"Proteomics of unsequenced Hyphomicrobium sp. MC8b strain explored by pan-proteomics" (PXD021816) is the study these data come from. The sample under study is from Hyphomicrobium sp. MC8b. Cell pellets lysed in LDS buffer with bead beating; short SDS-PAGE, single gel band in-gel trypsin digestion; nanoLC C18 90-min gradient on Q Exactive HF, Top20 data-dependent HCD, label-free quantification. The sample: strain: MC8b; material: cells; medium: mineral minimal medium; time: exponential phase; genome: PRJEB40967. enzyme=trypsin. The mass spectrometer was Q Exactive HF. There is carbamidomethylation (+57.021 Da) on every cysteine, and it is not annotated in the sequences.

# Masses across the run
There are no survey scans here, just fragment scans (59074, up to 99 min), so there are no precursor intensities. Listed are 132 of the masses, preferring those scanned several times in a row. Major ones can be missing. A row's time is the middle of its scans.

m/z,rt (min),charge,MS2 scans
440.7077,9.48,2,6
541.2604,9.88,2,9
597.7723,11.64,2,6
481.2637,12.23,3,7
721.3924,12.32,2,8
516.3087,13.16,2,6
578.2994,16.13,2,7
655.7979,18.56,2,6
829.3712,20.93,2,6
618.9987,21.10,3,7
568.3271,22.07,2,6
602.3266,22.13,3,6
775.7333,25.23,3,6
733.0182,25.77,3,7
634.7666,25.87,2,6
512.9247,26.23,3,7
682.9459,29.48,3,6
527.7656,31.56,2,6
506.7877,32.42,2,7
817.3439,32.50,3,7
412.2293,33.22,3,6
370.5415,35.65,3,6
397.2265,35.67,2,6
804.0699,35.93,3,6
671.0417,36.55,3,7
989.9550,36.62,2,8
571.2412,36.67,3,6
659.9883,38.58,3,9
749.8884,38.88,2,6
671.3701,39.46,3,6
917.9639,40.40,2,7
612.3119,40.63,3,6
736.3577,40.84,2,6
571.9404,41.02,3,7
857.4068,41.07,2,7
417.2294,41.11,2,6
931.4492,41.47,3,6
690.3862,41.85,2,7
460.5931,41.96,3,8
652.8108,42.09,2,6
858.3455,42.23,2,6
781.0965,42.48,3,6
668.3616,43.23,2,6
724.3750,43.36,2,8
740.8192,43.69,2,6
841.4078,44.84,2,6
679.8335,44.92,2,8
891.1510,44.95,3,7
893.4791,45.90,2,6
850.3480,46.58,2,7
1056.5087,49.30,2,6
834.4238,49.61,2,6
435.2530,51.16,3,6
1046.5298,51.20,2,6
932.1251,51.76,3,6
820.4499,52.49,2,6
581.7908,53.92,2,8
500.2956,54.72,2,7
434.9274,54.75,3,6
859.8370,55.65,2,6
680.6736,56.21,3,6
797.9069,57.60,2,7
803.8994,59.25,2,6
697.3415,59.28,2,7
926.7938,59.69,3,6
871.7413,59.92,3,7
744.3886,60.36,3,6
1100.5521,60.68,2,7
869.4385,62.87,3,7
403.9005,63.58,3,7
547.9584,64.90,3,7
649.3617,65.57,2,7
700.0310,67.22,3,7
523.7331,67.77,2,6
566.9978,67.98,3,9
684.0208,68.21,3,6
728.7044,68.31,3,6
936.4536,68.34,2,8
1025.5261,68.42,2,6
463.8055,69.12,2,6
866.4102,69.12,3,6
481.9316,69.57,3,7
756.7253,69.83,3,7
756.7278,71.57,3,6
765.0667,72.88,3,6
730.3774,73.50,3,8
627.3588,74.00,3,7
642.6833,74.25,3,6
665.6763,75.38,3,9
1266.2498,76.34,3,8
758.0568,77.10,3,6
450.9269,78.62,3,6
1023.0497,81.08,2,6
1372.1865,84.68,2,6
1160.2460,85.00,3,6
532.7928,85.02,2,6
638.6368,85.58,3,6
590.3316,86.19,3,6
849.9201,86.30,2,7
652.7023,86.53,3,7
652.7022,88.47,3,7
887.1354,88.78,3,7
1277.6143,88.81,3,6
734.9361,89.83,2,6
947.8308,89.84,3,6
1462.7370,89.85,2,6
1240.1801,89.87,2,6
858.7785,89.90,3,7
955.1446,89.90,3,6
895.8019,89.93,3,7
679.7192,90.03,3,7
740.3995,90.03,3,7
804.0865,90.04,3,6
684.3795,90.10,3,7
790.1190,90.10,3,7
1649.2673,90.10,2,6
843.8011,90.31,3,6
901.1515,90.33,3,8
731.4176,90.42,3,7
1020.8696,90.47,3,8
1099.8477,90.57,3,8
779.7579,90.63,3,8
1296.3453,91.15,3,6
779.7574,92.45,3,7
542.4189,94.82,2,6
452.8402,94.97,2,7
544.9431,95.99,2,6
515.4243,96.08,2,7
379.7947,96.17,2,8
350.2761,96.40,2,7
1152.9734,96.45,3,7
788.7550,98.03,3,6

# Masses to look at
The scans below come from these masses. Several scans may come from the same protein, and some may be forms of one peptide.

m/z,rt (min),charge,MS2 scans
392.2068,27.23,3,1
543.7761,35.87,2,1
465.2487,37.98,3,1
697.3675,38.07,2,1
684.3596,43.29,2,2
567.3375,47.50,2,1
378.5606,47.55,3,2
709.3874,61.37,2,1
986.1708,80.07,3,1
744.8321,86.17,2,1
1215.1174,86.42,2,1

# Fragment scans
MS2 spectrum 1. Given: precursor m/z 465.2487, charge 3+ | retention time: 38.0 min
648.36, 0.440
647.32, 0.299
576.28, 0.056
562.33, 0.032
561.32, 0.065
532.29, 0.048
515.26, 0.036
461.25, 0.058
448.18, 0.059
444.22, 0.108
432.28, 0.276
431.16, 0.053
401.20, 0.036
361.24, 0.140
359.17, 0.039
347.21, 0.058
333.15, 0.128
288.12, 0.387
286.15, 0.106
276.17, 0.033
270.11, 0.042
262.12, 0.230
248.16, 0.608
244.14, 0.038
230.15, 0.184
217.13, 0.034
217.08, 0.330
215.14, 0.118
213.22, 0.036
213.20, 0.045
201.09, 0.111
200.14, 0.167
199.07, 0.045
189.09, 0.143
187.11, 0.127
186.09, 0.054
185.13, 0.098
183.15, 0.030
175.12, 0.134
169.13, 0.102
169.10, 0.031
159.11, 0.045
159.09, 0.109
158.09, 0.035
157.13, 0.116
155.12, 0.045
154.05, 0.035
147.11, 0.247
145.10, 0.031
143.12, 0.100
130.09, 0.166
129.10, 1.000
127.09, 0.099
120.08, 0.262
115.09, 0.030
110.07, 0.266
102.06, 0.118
Explained peaks:
m/z 147.11: y1
m/z 248.16: y2
m/z 361.24: y3
m/z 432.28: y4
m/z 561.32: y5
m/z 648.36: y6
m/z 200.14: b2
m/z 347.21: b3
m/z 461.25: b4
m/z 129.10: y1-H2O
m/z 130.09: y1-NH3
m/z 230.15: y2-H2O
m/z 515.26: y10-H2O²⁺
m/z 444.22: b4-NH3
m/z 270.11: internal-SEA-H2O
m/z 288.12: internal-SEA
m/z 102.06: E immonium
m/z 120.08: F immonium
Peptide matches:
#1 AKFNGDISEALTK (0.99)
Protein: a variant or close relative of Oligoendopeptidase F (SAMN04488557_0610, A0A1I7MWQ5, Hyphomicrobium facile)

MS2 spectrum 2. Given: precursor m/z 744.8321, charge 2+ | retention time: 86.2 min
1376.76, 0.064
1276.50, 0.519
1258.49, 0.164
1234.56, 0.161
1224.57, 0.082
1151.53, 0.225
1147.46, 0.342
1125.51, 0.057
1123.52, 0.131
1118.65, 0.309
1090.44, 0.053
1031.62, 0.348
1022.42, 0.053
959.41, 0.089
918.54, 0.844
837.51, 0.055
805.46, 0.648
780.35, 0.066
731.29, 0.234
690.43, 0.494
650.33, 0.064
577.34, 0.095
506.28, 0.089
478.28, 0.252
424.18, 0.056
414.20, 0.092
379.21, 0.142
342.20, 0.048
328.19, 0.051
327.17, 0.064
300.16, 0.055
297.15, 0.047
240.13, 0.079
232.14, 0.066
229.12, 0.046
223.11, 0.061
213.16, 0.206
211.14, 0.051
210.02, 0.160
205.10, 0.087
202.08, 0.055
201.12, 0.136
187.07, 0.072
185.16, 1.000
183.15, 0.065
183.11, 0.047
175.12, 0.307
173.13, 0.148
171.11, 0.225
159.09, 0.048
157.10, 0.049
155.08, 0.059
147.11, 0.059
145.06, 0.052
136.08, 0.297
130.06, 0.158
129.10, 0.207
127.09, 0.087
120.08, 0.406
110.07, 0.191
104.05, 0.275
Explained peaks:
m/z 731.29: y6
m/z 959.41: y8
m/z 1090.44: y9
m/z 1147.46: y10
m/z 1276.50: y11
m/z 213.16: b2
m/z 342.20: b3
m/z 1151.53: b10
m/z 1258.49: y11-H2O
m/z 1234.56: b11-H2O
m/z 185.16: a2
m/z 300.16: internal-IEG
m/z 104.05: M immonium
Peptide matches:
#1 VIEGMIDELETM[Oxidation]A, carrying a sodium ion in place of a proton (+21.982 Da) at an undetermined site (0.90)
Protein: a variant or close relative of Oligoendopeptidase F (SAMN04488557_0610, A0A1I7MWQ5, Hyphomicrobium facile)

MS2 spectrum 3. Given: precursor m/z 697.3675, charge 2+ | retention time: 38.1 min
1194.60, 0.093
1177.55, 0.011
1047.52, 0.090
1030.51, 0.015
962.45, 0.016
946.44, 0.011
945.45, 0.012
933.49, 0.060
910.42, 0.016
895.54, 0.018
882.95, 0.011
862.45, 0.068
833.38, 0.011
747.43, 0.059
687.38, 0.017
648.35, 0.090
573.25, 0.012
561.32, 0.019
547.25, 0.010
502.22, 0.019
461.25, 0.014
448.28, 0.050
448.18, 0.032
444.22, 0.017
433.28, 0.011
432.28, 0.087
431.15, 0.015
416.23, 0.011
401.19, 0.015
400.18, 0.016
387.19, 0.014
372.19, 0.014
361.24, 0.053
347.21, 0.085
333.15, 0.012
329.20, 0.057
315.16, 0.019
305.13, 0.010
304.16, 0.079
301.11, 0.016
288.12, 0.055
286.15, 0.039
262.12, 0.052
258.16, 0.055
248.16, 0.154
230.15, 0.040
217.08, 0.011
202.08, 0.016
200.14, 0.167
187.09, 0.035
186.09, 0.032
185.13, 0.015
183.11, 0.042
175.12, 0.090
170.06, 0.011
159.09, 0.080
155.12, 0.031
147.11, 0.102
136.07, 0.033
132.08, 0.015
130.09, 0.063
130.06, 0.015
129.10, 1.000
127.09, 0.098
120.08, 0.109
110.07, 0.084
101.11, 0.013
Same neutral mass as scan 1, at another charge and at about the same time. Recurring here: that scan's b3, b4, y1, y2, y3, y4, y5 and y6.
Explained peaks:
m/z 147.11: y1
m/z 248.16: y2
m/z 361.24: y3
m/z 432.28: y4
m/z 561.32: y5
m/z 648.35: y6
m/z 933.49: y9
m/z 1047.52: y10
m/z 1194.60: y11
m/z 200.14: b2
m/z 347.21: b3
m/z 461.25: b4
m/z 962.45: b9
m/z 129.10: y1-H2O
m/z 130.09: y1-NH3
m/z 230.15: y2-H2O
m/z 1030.51: y10-NH3
m/z 1177.55: y11-NH3
m/z 183.11: b2-NH3
m/z 329.20: b3-H2O
m/z 444.22: b4-NH3
m/z 288.12: internal-SEA
m/z 400.18: internal-NGDI
m/z 101.11: K immonium
m/z 120.08: F immonium
Peptide matches:
#1 AKFNGDISEALTK (0.99)
Protein: a variant or close relative of Oligoendopeptidase F (SAMN04488557_0610, A0A1I7MWQ5, Hyphomicrobium facile)

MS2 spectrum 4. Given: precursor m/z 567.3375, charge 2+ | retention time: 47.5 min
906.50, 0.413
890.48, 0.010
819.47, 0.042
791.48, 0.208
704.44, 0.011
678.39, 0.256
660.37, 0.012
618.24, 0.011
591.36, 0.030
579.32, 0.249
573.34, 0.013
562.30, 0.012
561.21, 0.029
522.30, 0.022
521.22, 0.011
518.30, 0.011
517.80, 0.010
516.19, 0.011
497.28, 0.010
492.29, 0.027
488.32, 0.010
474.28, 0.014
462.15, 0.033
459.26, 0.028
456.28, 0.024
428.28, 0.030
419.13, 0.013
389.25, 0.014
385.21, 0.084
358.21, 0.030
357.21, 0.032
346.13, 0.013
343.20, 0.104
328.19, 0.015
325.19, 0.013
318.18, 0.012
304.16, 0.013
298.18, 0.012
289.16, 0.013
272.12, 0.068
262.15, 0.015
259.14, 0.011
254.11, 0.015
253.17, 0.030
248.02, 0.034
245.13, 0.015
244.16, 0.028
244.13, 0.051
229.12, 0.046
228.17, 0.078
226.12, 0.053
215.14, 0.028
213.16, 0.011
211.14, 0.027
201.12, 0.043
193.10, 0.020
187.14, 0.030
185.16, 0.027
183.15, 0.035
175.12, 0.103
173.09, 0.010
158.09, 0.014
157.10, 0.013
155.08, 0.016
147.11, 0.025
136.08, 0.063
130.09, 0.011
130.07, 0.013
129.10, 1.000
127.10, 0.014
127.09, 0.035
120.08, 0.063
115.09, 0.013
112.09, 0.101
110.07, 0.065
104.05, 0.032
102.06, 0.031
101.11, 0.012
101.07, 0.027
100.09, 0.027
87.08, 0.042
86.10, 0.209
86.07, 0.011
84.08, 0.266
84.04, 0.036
Explained peaks:
m/z 262.15: y2
m/z 522.30: y4
m/z 579.32: y5
m/z 678.39: y6
m/z 791.48: y7
m/z 906.50: y8
m/z 517.80: y9²⁺
m/z 228.17: b2
m/z 343.20: b3
m/z 456.28: b4
m/z 245.13: y2-NH3
m/z 358.21: y3-NH3
m/z 562.30: y5-NH3
m/z 211.14: b2-NH3
m/z 325.19: b3-H2O
m/z 298.18: b6-NH3²⁺
m/z 428.28: a4
m/z 304.16: internal-VGF
m/z 318.18: internal-GFI
m/z 328.19: internal-DIV
m/z 357.21: internal-KDI
m/z 385.21: internal-DIVG
m/z 84.08: K-NH3 immonium
m/z 86.10: L/I immonium
m/z 101.11: K immonium
m/z 112.09: R-NH3 immonium
m/z 120.08: F immonium
m/z 518.30: y9²⁺+i
Peptide matches:
#1 VKDIVGFIRS (0.99)
Protein: Tryptophan--tRNA ligase (trpS, A0A1I7NTX0, Hyphomicrobium facile)

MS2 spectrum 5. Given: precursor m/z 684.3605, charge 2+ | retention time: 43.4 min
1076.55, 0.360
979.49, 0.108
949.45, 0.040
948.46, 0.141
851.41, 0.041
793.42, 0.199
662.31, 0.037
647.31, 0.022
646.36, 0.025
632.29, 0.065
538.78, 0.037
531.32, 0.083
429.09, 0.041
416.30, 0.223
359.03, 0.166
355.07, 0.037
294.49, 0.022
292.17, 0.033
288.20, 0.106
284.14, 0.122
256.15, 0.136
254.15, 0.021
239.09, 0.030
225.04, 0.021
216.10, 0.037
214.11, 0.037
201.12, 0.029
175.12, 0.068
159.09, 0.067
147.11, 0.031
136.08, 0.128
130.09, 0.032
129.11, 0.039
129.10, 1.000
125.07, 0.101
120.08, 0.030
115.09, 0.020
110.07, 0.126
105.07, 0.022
Explained peaks:
m/z 147.11: y1
m/z 416.30: y3
m/z 531.32: y4
m/z 646.36: y5
m/z 793.42: y6
m/z 979.49: y7
m/z 1076.55: y8
m/z 538.78: y8²⁺
m/z 292.17: b2
m/z 129.10: y1-H2O
m/z 130.09: y1-NH3
m/z 120.08: F immonium
m/z 129.11: R immonium
m/z 136.08: Y immonium
m/z 159.09: W immonium
Peptide matches:
#1 YKPWFDDLRK (0.99)
Protein: Oligoendopeptidase F (SAMN04488557_0610, A0A1I7MWQ5, Hyphomicrobium facile)

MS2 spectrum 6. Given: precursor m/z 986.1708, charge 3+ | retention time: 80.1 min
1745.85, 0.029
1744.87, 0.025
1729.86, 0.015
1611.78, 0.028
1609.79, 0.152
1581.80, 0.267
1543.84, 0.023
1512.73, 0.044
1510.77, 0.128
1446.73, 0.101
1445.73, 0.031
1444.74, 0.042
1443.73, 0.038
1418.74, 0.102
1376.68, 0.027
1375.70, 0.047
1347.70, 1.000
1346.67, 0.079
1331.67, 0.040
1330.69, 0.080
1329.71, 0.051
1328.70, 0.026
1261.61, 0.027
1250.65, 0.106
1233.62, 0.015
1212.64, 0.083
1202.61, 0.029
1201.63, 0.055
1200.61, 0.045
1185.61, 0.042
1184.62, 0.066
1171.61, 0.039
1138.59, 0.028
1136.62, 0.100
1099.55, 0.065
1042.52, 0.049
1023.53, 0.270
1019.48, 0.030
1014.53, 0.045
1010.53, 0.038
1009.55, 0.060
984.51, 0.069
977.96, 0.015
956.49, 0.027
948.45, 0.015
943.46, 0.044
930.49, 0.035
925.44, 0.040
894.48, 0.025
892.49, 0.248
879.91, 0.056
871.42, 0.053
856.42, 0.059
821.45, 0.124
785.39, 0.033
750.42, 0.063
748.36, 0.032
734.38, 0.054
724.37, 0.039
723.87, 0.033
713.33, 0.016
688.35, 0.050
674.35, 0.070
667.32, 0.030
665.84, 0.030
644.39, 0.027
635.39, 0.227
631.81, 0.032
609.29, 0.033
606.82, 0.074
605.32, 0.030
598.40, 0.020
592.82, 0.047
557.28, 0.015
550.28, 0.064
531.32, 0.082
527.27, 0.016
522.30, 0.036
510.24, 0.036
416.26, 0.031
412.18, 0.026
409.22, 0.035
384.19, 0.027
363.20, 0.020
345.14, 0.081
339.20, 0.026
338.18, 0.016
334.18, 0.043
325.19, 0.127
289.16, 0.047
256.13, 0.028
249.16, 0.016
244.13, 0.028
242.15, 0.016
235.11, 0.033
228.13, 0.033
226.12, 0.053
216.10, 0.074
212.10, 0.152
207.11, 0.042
Explained peaks:
m/z 338.18: y2
m/z 409.22: y3
m/z 522.30: y4
m/z 635.39: y5
m/z 750.42: y6
m/z 821.45: y7
m/z 892.49: y8
m/z 1023.53: y9
m/z 1136.62: y10
m/z 1250.65: y11
m/z 1347.70: y12
m/z 674.35: y12²⁺
m/z 1510.77: y13
m/z 1581.80: y14
m/z 1744.87: y15
m/z 785.39: b7
m/z 856.42: b8
m/z 943.46: b9
m/z 1042.52: b10
m/z 1099.55: b11
m/z 550.28: b11²⁺
m/z 1212.64: b12
m/z 606.82: b12²⁺
m/z 1375.70: b13
m/z 688.35: b13²⁺
m/z 1446.73: b14
m/z 723.87: b14²⁺
m/z 1609.79: b15
m/z 1233.62: y11-NH3
m/z 1329.71: y12-H2O
m/z 1330.69: y12-NH3
m/z 665.84: y12-NH3²⁺
m/z 384.19: b7-H2O²⁺
m/z 925.44: b9-H2O
m/z 1014.53: a10
m/z 1418.74: a14
m/z 207.11: internal-YA-CO
m/z 212.10: internal-PN
m/z 228.13: internal-NL
m/z 235.11: internal-YA
m/z 244.13: internal-KD
m/z 325.19: internal-PNL
m/z 334.18: internal-GLY
m/z 724.37: b14²⁺+i
Peptide matches:
#1 AGKDREQASVGLYAYPNLMAADILAYR (0.99)
Protein: Tryptophan--tRNA ligase (trpS, A0A1I7NTX0, Hyphomicrobium facile)

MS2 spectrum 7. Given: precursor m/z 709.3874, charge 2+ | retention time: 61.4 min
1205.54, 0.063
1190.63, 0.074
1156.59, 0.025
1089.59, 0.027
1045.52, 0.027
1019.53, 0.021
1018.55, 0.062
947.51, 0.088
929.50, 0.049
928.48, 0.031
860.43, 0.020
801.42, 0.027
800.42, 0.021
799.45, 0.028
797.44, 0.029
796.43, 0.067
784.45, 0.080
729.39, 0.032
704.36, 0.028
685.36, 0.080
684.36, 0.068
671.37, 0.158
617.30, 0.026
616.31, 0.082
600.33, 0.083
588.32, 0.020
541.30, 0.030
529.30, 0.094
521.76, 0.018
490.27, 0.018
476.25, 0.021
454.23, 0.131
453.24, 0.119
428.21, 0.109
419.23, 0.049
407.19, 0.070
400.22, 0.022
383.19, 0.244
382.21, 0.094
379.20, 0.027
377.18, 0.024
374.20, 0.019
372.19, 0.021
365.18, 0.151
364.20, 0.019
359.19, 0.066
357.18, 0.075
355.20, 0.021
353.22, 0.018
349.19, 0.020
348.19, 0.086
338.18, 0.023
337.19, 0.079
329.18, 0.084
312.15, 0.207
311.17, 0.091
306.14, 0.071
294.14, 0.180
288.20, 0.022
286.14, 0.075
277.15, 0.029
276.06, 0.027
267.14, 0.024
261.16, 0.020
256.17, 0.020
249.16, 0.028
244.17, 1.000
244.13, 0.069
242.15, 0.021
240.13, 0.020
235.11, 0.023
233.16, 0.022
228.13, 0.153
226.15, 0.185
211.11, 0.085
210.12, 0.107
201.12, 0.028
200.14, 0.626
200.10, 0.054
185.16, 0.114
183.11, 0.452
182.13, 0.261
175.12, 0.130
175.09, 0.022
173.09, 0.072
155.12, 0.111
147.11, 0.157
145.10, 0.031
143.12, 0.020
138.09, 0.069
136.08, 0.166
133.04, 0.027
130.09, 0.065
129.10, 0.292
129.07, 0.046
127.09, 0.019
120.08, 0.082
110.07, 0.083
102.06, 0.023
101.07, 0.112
Explained peaks:
m/z 147.11: y1
m/z 244.17: y2
m/z 359.19: y3
m/z 529.30: y5
m/z 600.33: y6
m/z 671.37: y7
m/z 784.45: y8
m/z 947.51: y9
m/z 1018.55: y10
m/z 1089.59: y11
m/z 1190.63: y12
m/z 228.13: b2
m/z 329.18: b3
m/z 400.22: b4
m/z 129.10: y1-H2O
m/z 130.09: y1-NH3
m/z 226.15: y2-H2O
m/z 929.50: y9-H2O
m/z 210.12: b2-H2O
m/z 211.11: b2-NH3
m/z 311.17: b3-H2O
m/z 312.15: b3-NH3
m/z 382.21: b4-H2O
m/z 383.19: b4-NH3
m/z 453.24: b5-H2O
m/z 454.23: b5-NH3
m/z 616.31: b6-H2O
m/z 617.30: b6-NH3
m/z 729.39: b7-H2O
m/z 800.42: b8-H2O
m/z 801.42: b8-NH3
m/z 928.48: b10-H2O
m/z 1156.59: b12-H2O
m/z 101.07: a1
m/z 200.14: a2
m/z 129.07: internal-AG
m/z 145.10: internal-TA-CO
m/z 173.09: internal-TA
m/z 183.11: internal-VT-H2O
m/z 200.10: internal-AAG
m/z 201.12: internal-VT
m/z 235.11: internal-AY
m/z 242.15: internal-AGL
m/z 249.16: internal-YI-CO
m/z 256.17: internal-IAA
m/z 277.15: internal-YI
m/z 286.14: internal-GLD
m/z 306.14: internal-AAY
m/z 348.19: internal-AYI
m/z 357.18: internal-AGLD
m/z 407.19: internal-TAAY
m/z 419.23: internal-AAYI
m/z 136.08: Y immonium
Peptide matches:
#1 QVTAAYIAAGLDPK (0.99)
Protein: Tryptophan--tRNA ligase (trpS, A0A1I7NTX0, Hyphomicrobium facile)

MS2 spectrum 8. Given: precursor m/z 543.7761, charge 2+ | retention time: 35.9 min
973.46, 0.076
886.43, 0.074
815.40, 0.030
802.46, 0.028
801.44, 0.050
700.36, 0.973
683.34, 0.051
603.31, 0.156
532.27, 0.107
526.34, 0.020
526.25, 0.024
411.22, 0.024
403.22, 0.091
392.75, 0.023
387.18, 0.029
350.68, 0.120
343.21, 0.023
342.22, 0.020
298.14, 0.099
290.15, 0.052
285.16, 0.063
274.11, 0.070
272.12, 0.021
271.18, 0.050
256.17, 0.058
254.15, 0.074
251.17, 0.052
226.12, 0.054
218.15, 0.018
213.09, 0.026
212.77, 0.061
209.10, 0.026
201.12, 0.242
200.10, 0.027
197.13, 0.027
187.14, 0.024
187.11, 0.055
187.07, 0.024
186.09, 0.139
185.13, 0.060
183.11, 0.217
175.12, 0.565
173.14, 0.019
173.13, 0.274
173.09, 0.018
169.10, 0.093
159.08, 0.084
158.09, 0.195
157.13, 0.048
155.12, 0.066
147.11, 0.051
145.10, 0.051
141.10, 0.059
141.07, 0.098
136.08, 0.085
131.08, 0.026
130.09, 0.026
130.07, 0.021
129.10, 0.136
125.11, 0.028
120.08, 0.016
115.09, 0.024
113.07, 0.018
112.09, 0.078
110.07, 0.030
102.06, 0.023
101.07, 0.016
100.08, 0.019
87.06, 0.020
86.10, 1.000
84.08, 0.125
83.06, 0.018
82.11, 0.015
Explained peaks:
m/z 175.12: y1
m/z 290.15: y2
m/z 403.22: y3
m/z 532.27: y4
m/z 603.31: y5
m/z 700.36: y6
m/z 350.68: y6²⁺
m/z 815.40: y7
m/z 973.46: y9
m/z 387.18: b4
m/z 158.09: y1-NH3
m/z 683.34: y6-NH3
m/z 197.13: b2-H2O
m/z 254.15: b3-H2O
m/z 187.14: a2
m/z 131.08: internal-TG-CO
m/z 141.07: internal-TG-H2O
m/z 141.10: internal-PA-CO
m/z 159.08: internal-TG
m/z 169.10: internal-PA
m/z 213.09: internal-DP
m/z 274.11: internal-TGD
m/z 298.14: internal-PAE
m/z 411.22: internal-PAEI
m/z 526.25: internal-PAEID
m/z 86.10: L/I immonium
m/z 102.06: E immonium
m/z 112.09: R-NH3 immonium
Peptide matches:
#1 LTGDPAEIDR (0.99)
Protein: Tryptophan--tRNA ligase (trpS, A0A1I7NTX0, Hyphomicrobium facile)

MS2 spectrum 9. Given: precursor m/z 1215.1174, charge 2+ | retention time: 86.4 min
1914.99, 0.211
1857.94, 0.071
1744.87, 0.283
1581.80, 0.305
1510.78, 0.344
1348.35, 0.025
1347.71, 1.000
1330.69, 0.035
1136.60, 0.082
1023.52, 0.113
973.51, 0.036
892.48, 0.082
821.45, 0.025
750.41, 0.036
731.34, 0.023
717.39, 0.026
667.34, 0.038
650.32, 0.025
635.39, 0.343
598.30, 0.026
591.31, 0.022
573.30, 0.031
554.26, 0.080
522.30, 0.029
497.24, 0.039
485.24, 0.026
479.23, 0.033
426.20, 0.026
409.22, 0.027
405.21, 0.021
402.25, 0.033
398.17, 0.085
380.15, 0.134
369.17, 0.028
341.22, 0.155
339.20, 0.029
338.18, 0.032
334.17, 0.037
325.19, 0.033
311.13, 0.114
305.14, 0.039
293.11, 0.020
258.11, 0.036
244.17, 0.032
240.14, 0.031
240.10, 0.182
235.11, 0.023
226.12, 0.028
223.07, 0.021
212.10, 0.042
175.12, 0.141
Against scan 6, this peptide measures about 527.27 Da lighter. Shared peaks include that scan's y7, y8, y9, y10, y12, y13, y14 and y15.
Explained peaks:
m/z 175.12: y1
m/z 338.18: y2
m/z 409.22: y3
m/z 522.30: y4
m/z 635.39: y5
m/z 750.41: y6
m/z 821.45: y7
m/z 892.48: y8
m/z 1023.52: y9
m/z 1136.60: y10
m/z 1347.71: y12
m/z 1510.78: y13
m/z 1581.80: y14
m/z 1744.87: y15
m/z 1857.94: y16
m/z 1914.99: y17
m/z 258.11: b2
m/z 1330.69: y12-NH3
m/z 240.10: b2-H2O
m/z 311.13: b3-H2O
m/z 398.17: b4-H2O
m/z 497.24: b5-H2O
m/z 554.26: b6-H2O
m/z 667.34: b7-H2O
m/z 212.10: internal-PN
m/z 235.11: internal-YA
m/z 325.19: internal-PNL
m/z 334.17: internal-GLY
m/z 405.21: internal-GLYA
m/z 598.30: internal-PNLMAA
Peptide matches:
#1 EQASVGLYAYPNLMAADILAYR (0.99)
Protein: Tryptophan--tRNA ligase (trpS, A0A1I7NTX0, Hyphomicrobium facile)

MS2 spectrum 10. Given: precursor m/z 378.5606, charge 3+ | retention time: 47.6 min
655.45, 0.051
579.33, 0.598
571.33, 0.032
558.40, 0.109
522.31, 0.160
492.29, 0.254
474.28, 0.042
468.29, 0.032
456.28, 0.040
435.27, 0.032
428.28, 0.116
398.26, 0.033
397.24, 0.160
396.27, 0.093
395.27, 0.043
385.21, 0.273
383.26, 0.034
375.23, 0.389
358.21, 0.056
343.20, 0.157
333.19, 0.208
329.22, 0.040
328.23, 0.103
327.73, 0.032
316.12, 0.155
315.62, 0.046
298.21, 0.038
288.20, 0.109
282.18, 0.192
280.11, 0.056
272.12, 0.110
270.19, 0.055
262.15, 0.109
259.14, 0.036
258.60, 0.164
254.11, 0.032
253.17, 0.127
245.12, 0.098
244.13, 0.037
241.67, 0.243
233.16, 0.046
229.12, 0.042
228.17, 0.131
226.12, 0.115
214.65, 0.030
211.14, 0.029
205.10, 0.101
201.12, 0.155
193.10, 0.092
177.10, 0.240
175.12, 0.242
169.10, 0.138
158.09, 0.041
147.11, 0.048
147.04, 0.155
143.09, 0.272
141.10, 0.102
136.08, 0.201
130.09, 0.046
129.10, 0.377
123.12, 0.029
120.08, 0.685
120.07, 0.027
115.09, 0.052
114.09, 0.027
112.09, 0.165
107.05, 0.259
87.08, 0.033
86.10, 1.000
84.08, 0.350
Same neutral mass as scan 4, at another charge and at about the same time. Recurring here: that scan's b2, b3, b4, y2, y4 and y5.
Explained peaks:
m/z 262.15: y2
m/z 375.23: y3
m/z 522.31: y4
m/z 579.33: y5
m/z 228.17: b2
m/z 343.20: b3
m/z 456.28: b4
m/z 245.12: y2-NH3
m/z 358.21: y3-NH3
m/z 211.14: b2-NH3
m/z 428.28: a4
m/z 385.21: internal-DIVG
m/z 474.28: internal-GFIR
m/z 84.08: K-NH3 immonium
m/z 86.10: L/I immonium
m/z 112.09: R-NH3 immonium
m/z 120.08: F immonium
Peptide matches:
#1 VKDIVGFIRS (0.98)
Protein: Tryptophan--tRNA ligase (trpS, A0A1I7NTX0, Hyphomicrobium facile)

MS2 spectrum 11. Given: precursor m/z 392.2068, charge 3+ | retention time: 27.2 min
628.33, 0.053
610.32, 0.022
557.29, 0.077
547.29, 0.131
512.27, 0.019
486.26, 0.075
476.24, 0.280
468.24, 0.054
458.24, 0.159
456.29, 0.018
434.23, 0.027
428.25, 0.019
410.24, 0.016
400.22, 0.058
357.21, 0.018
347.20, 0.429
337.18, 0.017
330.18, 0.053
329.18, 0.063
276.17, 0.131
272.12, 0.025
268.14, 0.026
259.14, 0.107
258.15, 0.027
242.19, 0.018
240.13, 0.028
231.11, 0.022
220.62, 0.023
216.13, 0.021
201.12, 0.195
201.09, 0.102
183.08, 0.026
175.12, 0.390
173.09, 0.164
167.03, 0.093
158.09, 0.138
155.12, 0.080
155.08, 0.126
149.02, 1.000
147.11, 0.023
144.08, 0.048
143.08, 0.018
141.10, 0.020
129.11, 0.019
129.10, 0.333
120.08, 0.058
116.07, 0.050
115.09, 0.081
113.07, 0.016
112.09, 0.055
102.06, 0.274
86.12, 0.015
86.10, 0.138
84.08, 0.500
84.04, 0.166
Explained peaks:
m/z 175.12: y1
m/z 276.17: y2
m/z 347.20: y3
m/z 476.24: y4
m/z 547.29: y5
m/z 357.21: b3
m/z 486.26: b4
m/z 557.29: b5
m/z 628.33: b6
m/z 158.09: y1-NH3
m/z 259.14: y2-NH3
m/z 330.18: y3-NH3
m/z 458.24: y4-H2O
m/z 468.24: b4-H2O
m/z 610.32: b6-H2O
m/z 201.12: a2
m/z 272.12: internal-EAA
m/z 400.22: internal-KEAA
m/z 84.04: E-H2O immonium
m/z 84.08: K-NH3 immonium
m/z 86.10: L/I immonium
m/z 102.06: E immonium
m/z 112.09: R-NH3 immonium
m/z 129.11: R immonium
Peptide matches:
#1 DLKEAAAEATR (0.99)
Protein: Oligoendopeptidase F (SAMN04488557_0610, A0A1I7MWQ5, Hyphomicrobium facile)

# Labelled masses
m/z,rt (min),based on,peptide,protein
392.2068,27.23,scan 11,DLKEAAAEATR,Oligoendopeptidase F (A0A1I7MWQ5)
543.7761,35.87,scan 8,LTGDPAEIDR,trpS
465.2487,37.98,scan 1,AKFNGDISEALTK,a variant or close relative of Oligoendopeptidase F (A0A1I7MWQ5)
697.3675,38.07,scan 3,AKFNGDISEALTK,a variant or close relative of Oligoendopeptidase F (A0A1I7MWQ5)
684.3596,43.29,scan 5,YKPWFDDLRK,Oligoendopeptidase F (A0A1I7MWQ5)
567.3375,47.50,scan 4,VKDIVGFIRS,trpS
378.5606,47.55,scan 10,VKDIVGFIRS,trpS
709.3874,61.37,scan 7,QVTAAYIAAGLDPK,trpS
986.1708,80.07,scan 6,AGKDREQASVGLYAYPNLMAADILAYR,trpS
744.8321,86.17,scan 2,VIEGMIDELETM[Oxidation]A with a sodium ion in place of a proton (+21.982 Da); the site is not settled,a variant or close relative of Oligoendopeptidase F (A0A1I7MWQ5)
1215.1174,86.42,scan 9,EQASVGLYAYPNLMAADILAYR,trpS

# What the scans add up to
- Scans 1, 2, 3, 5 and 11: 4 peptides of Oligoendopeptidase F (SAMN04488557_0610, A0A1I7MWQ5, Hyphomicrobium facile) or of its close relatives.
- Scans 4, 6, 7, 8, 9 and 10: 5 peptides of Tryptophan--tRNA ligase (trpS, A0A1I7NTX0, Hyphomicrobium facile). These scans cover residues 63-76, 115-141, 307-316 and 336-345 of its 345 residues.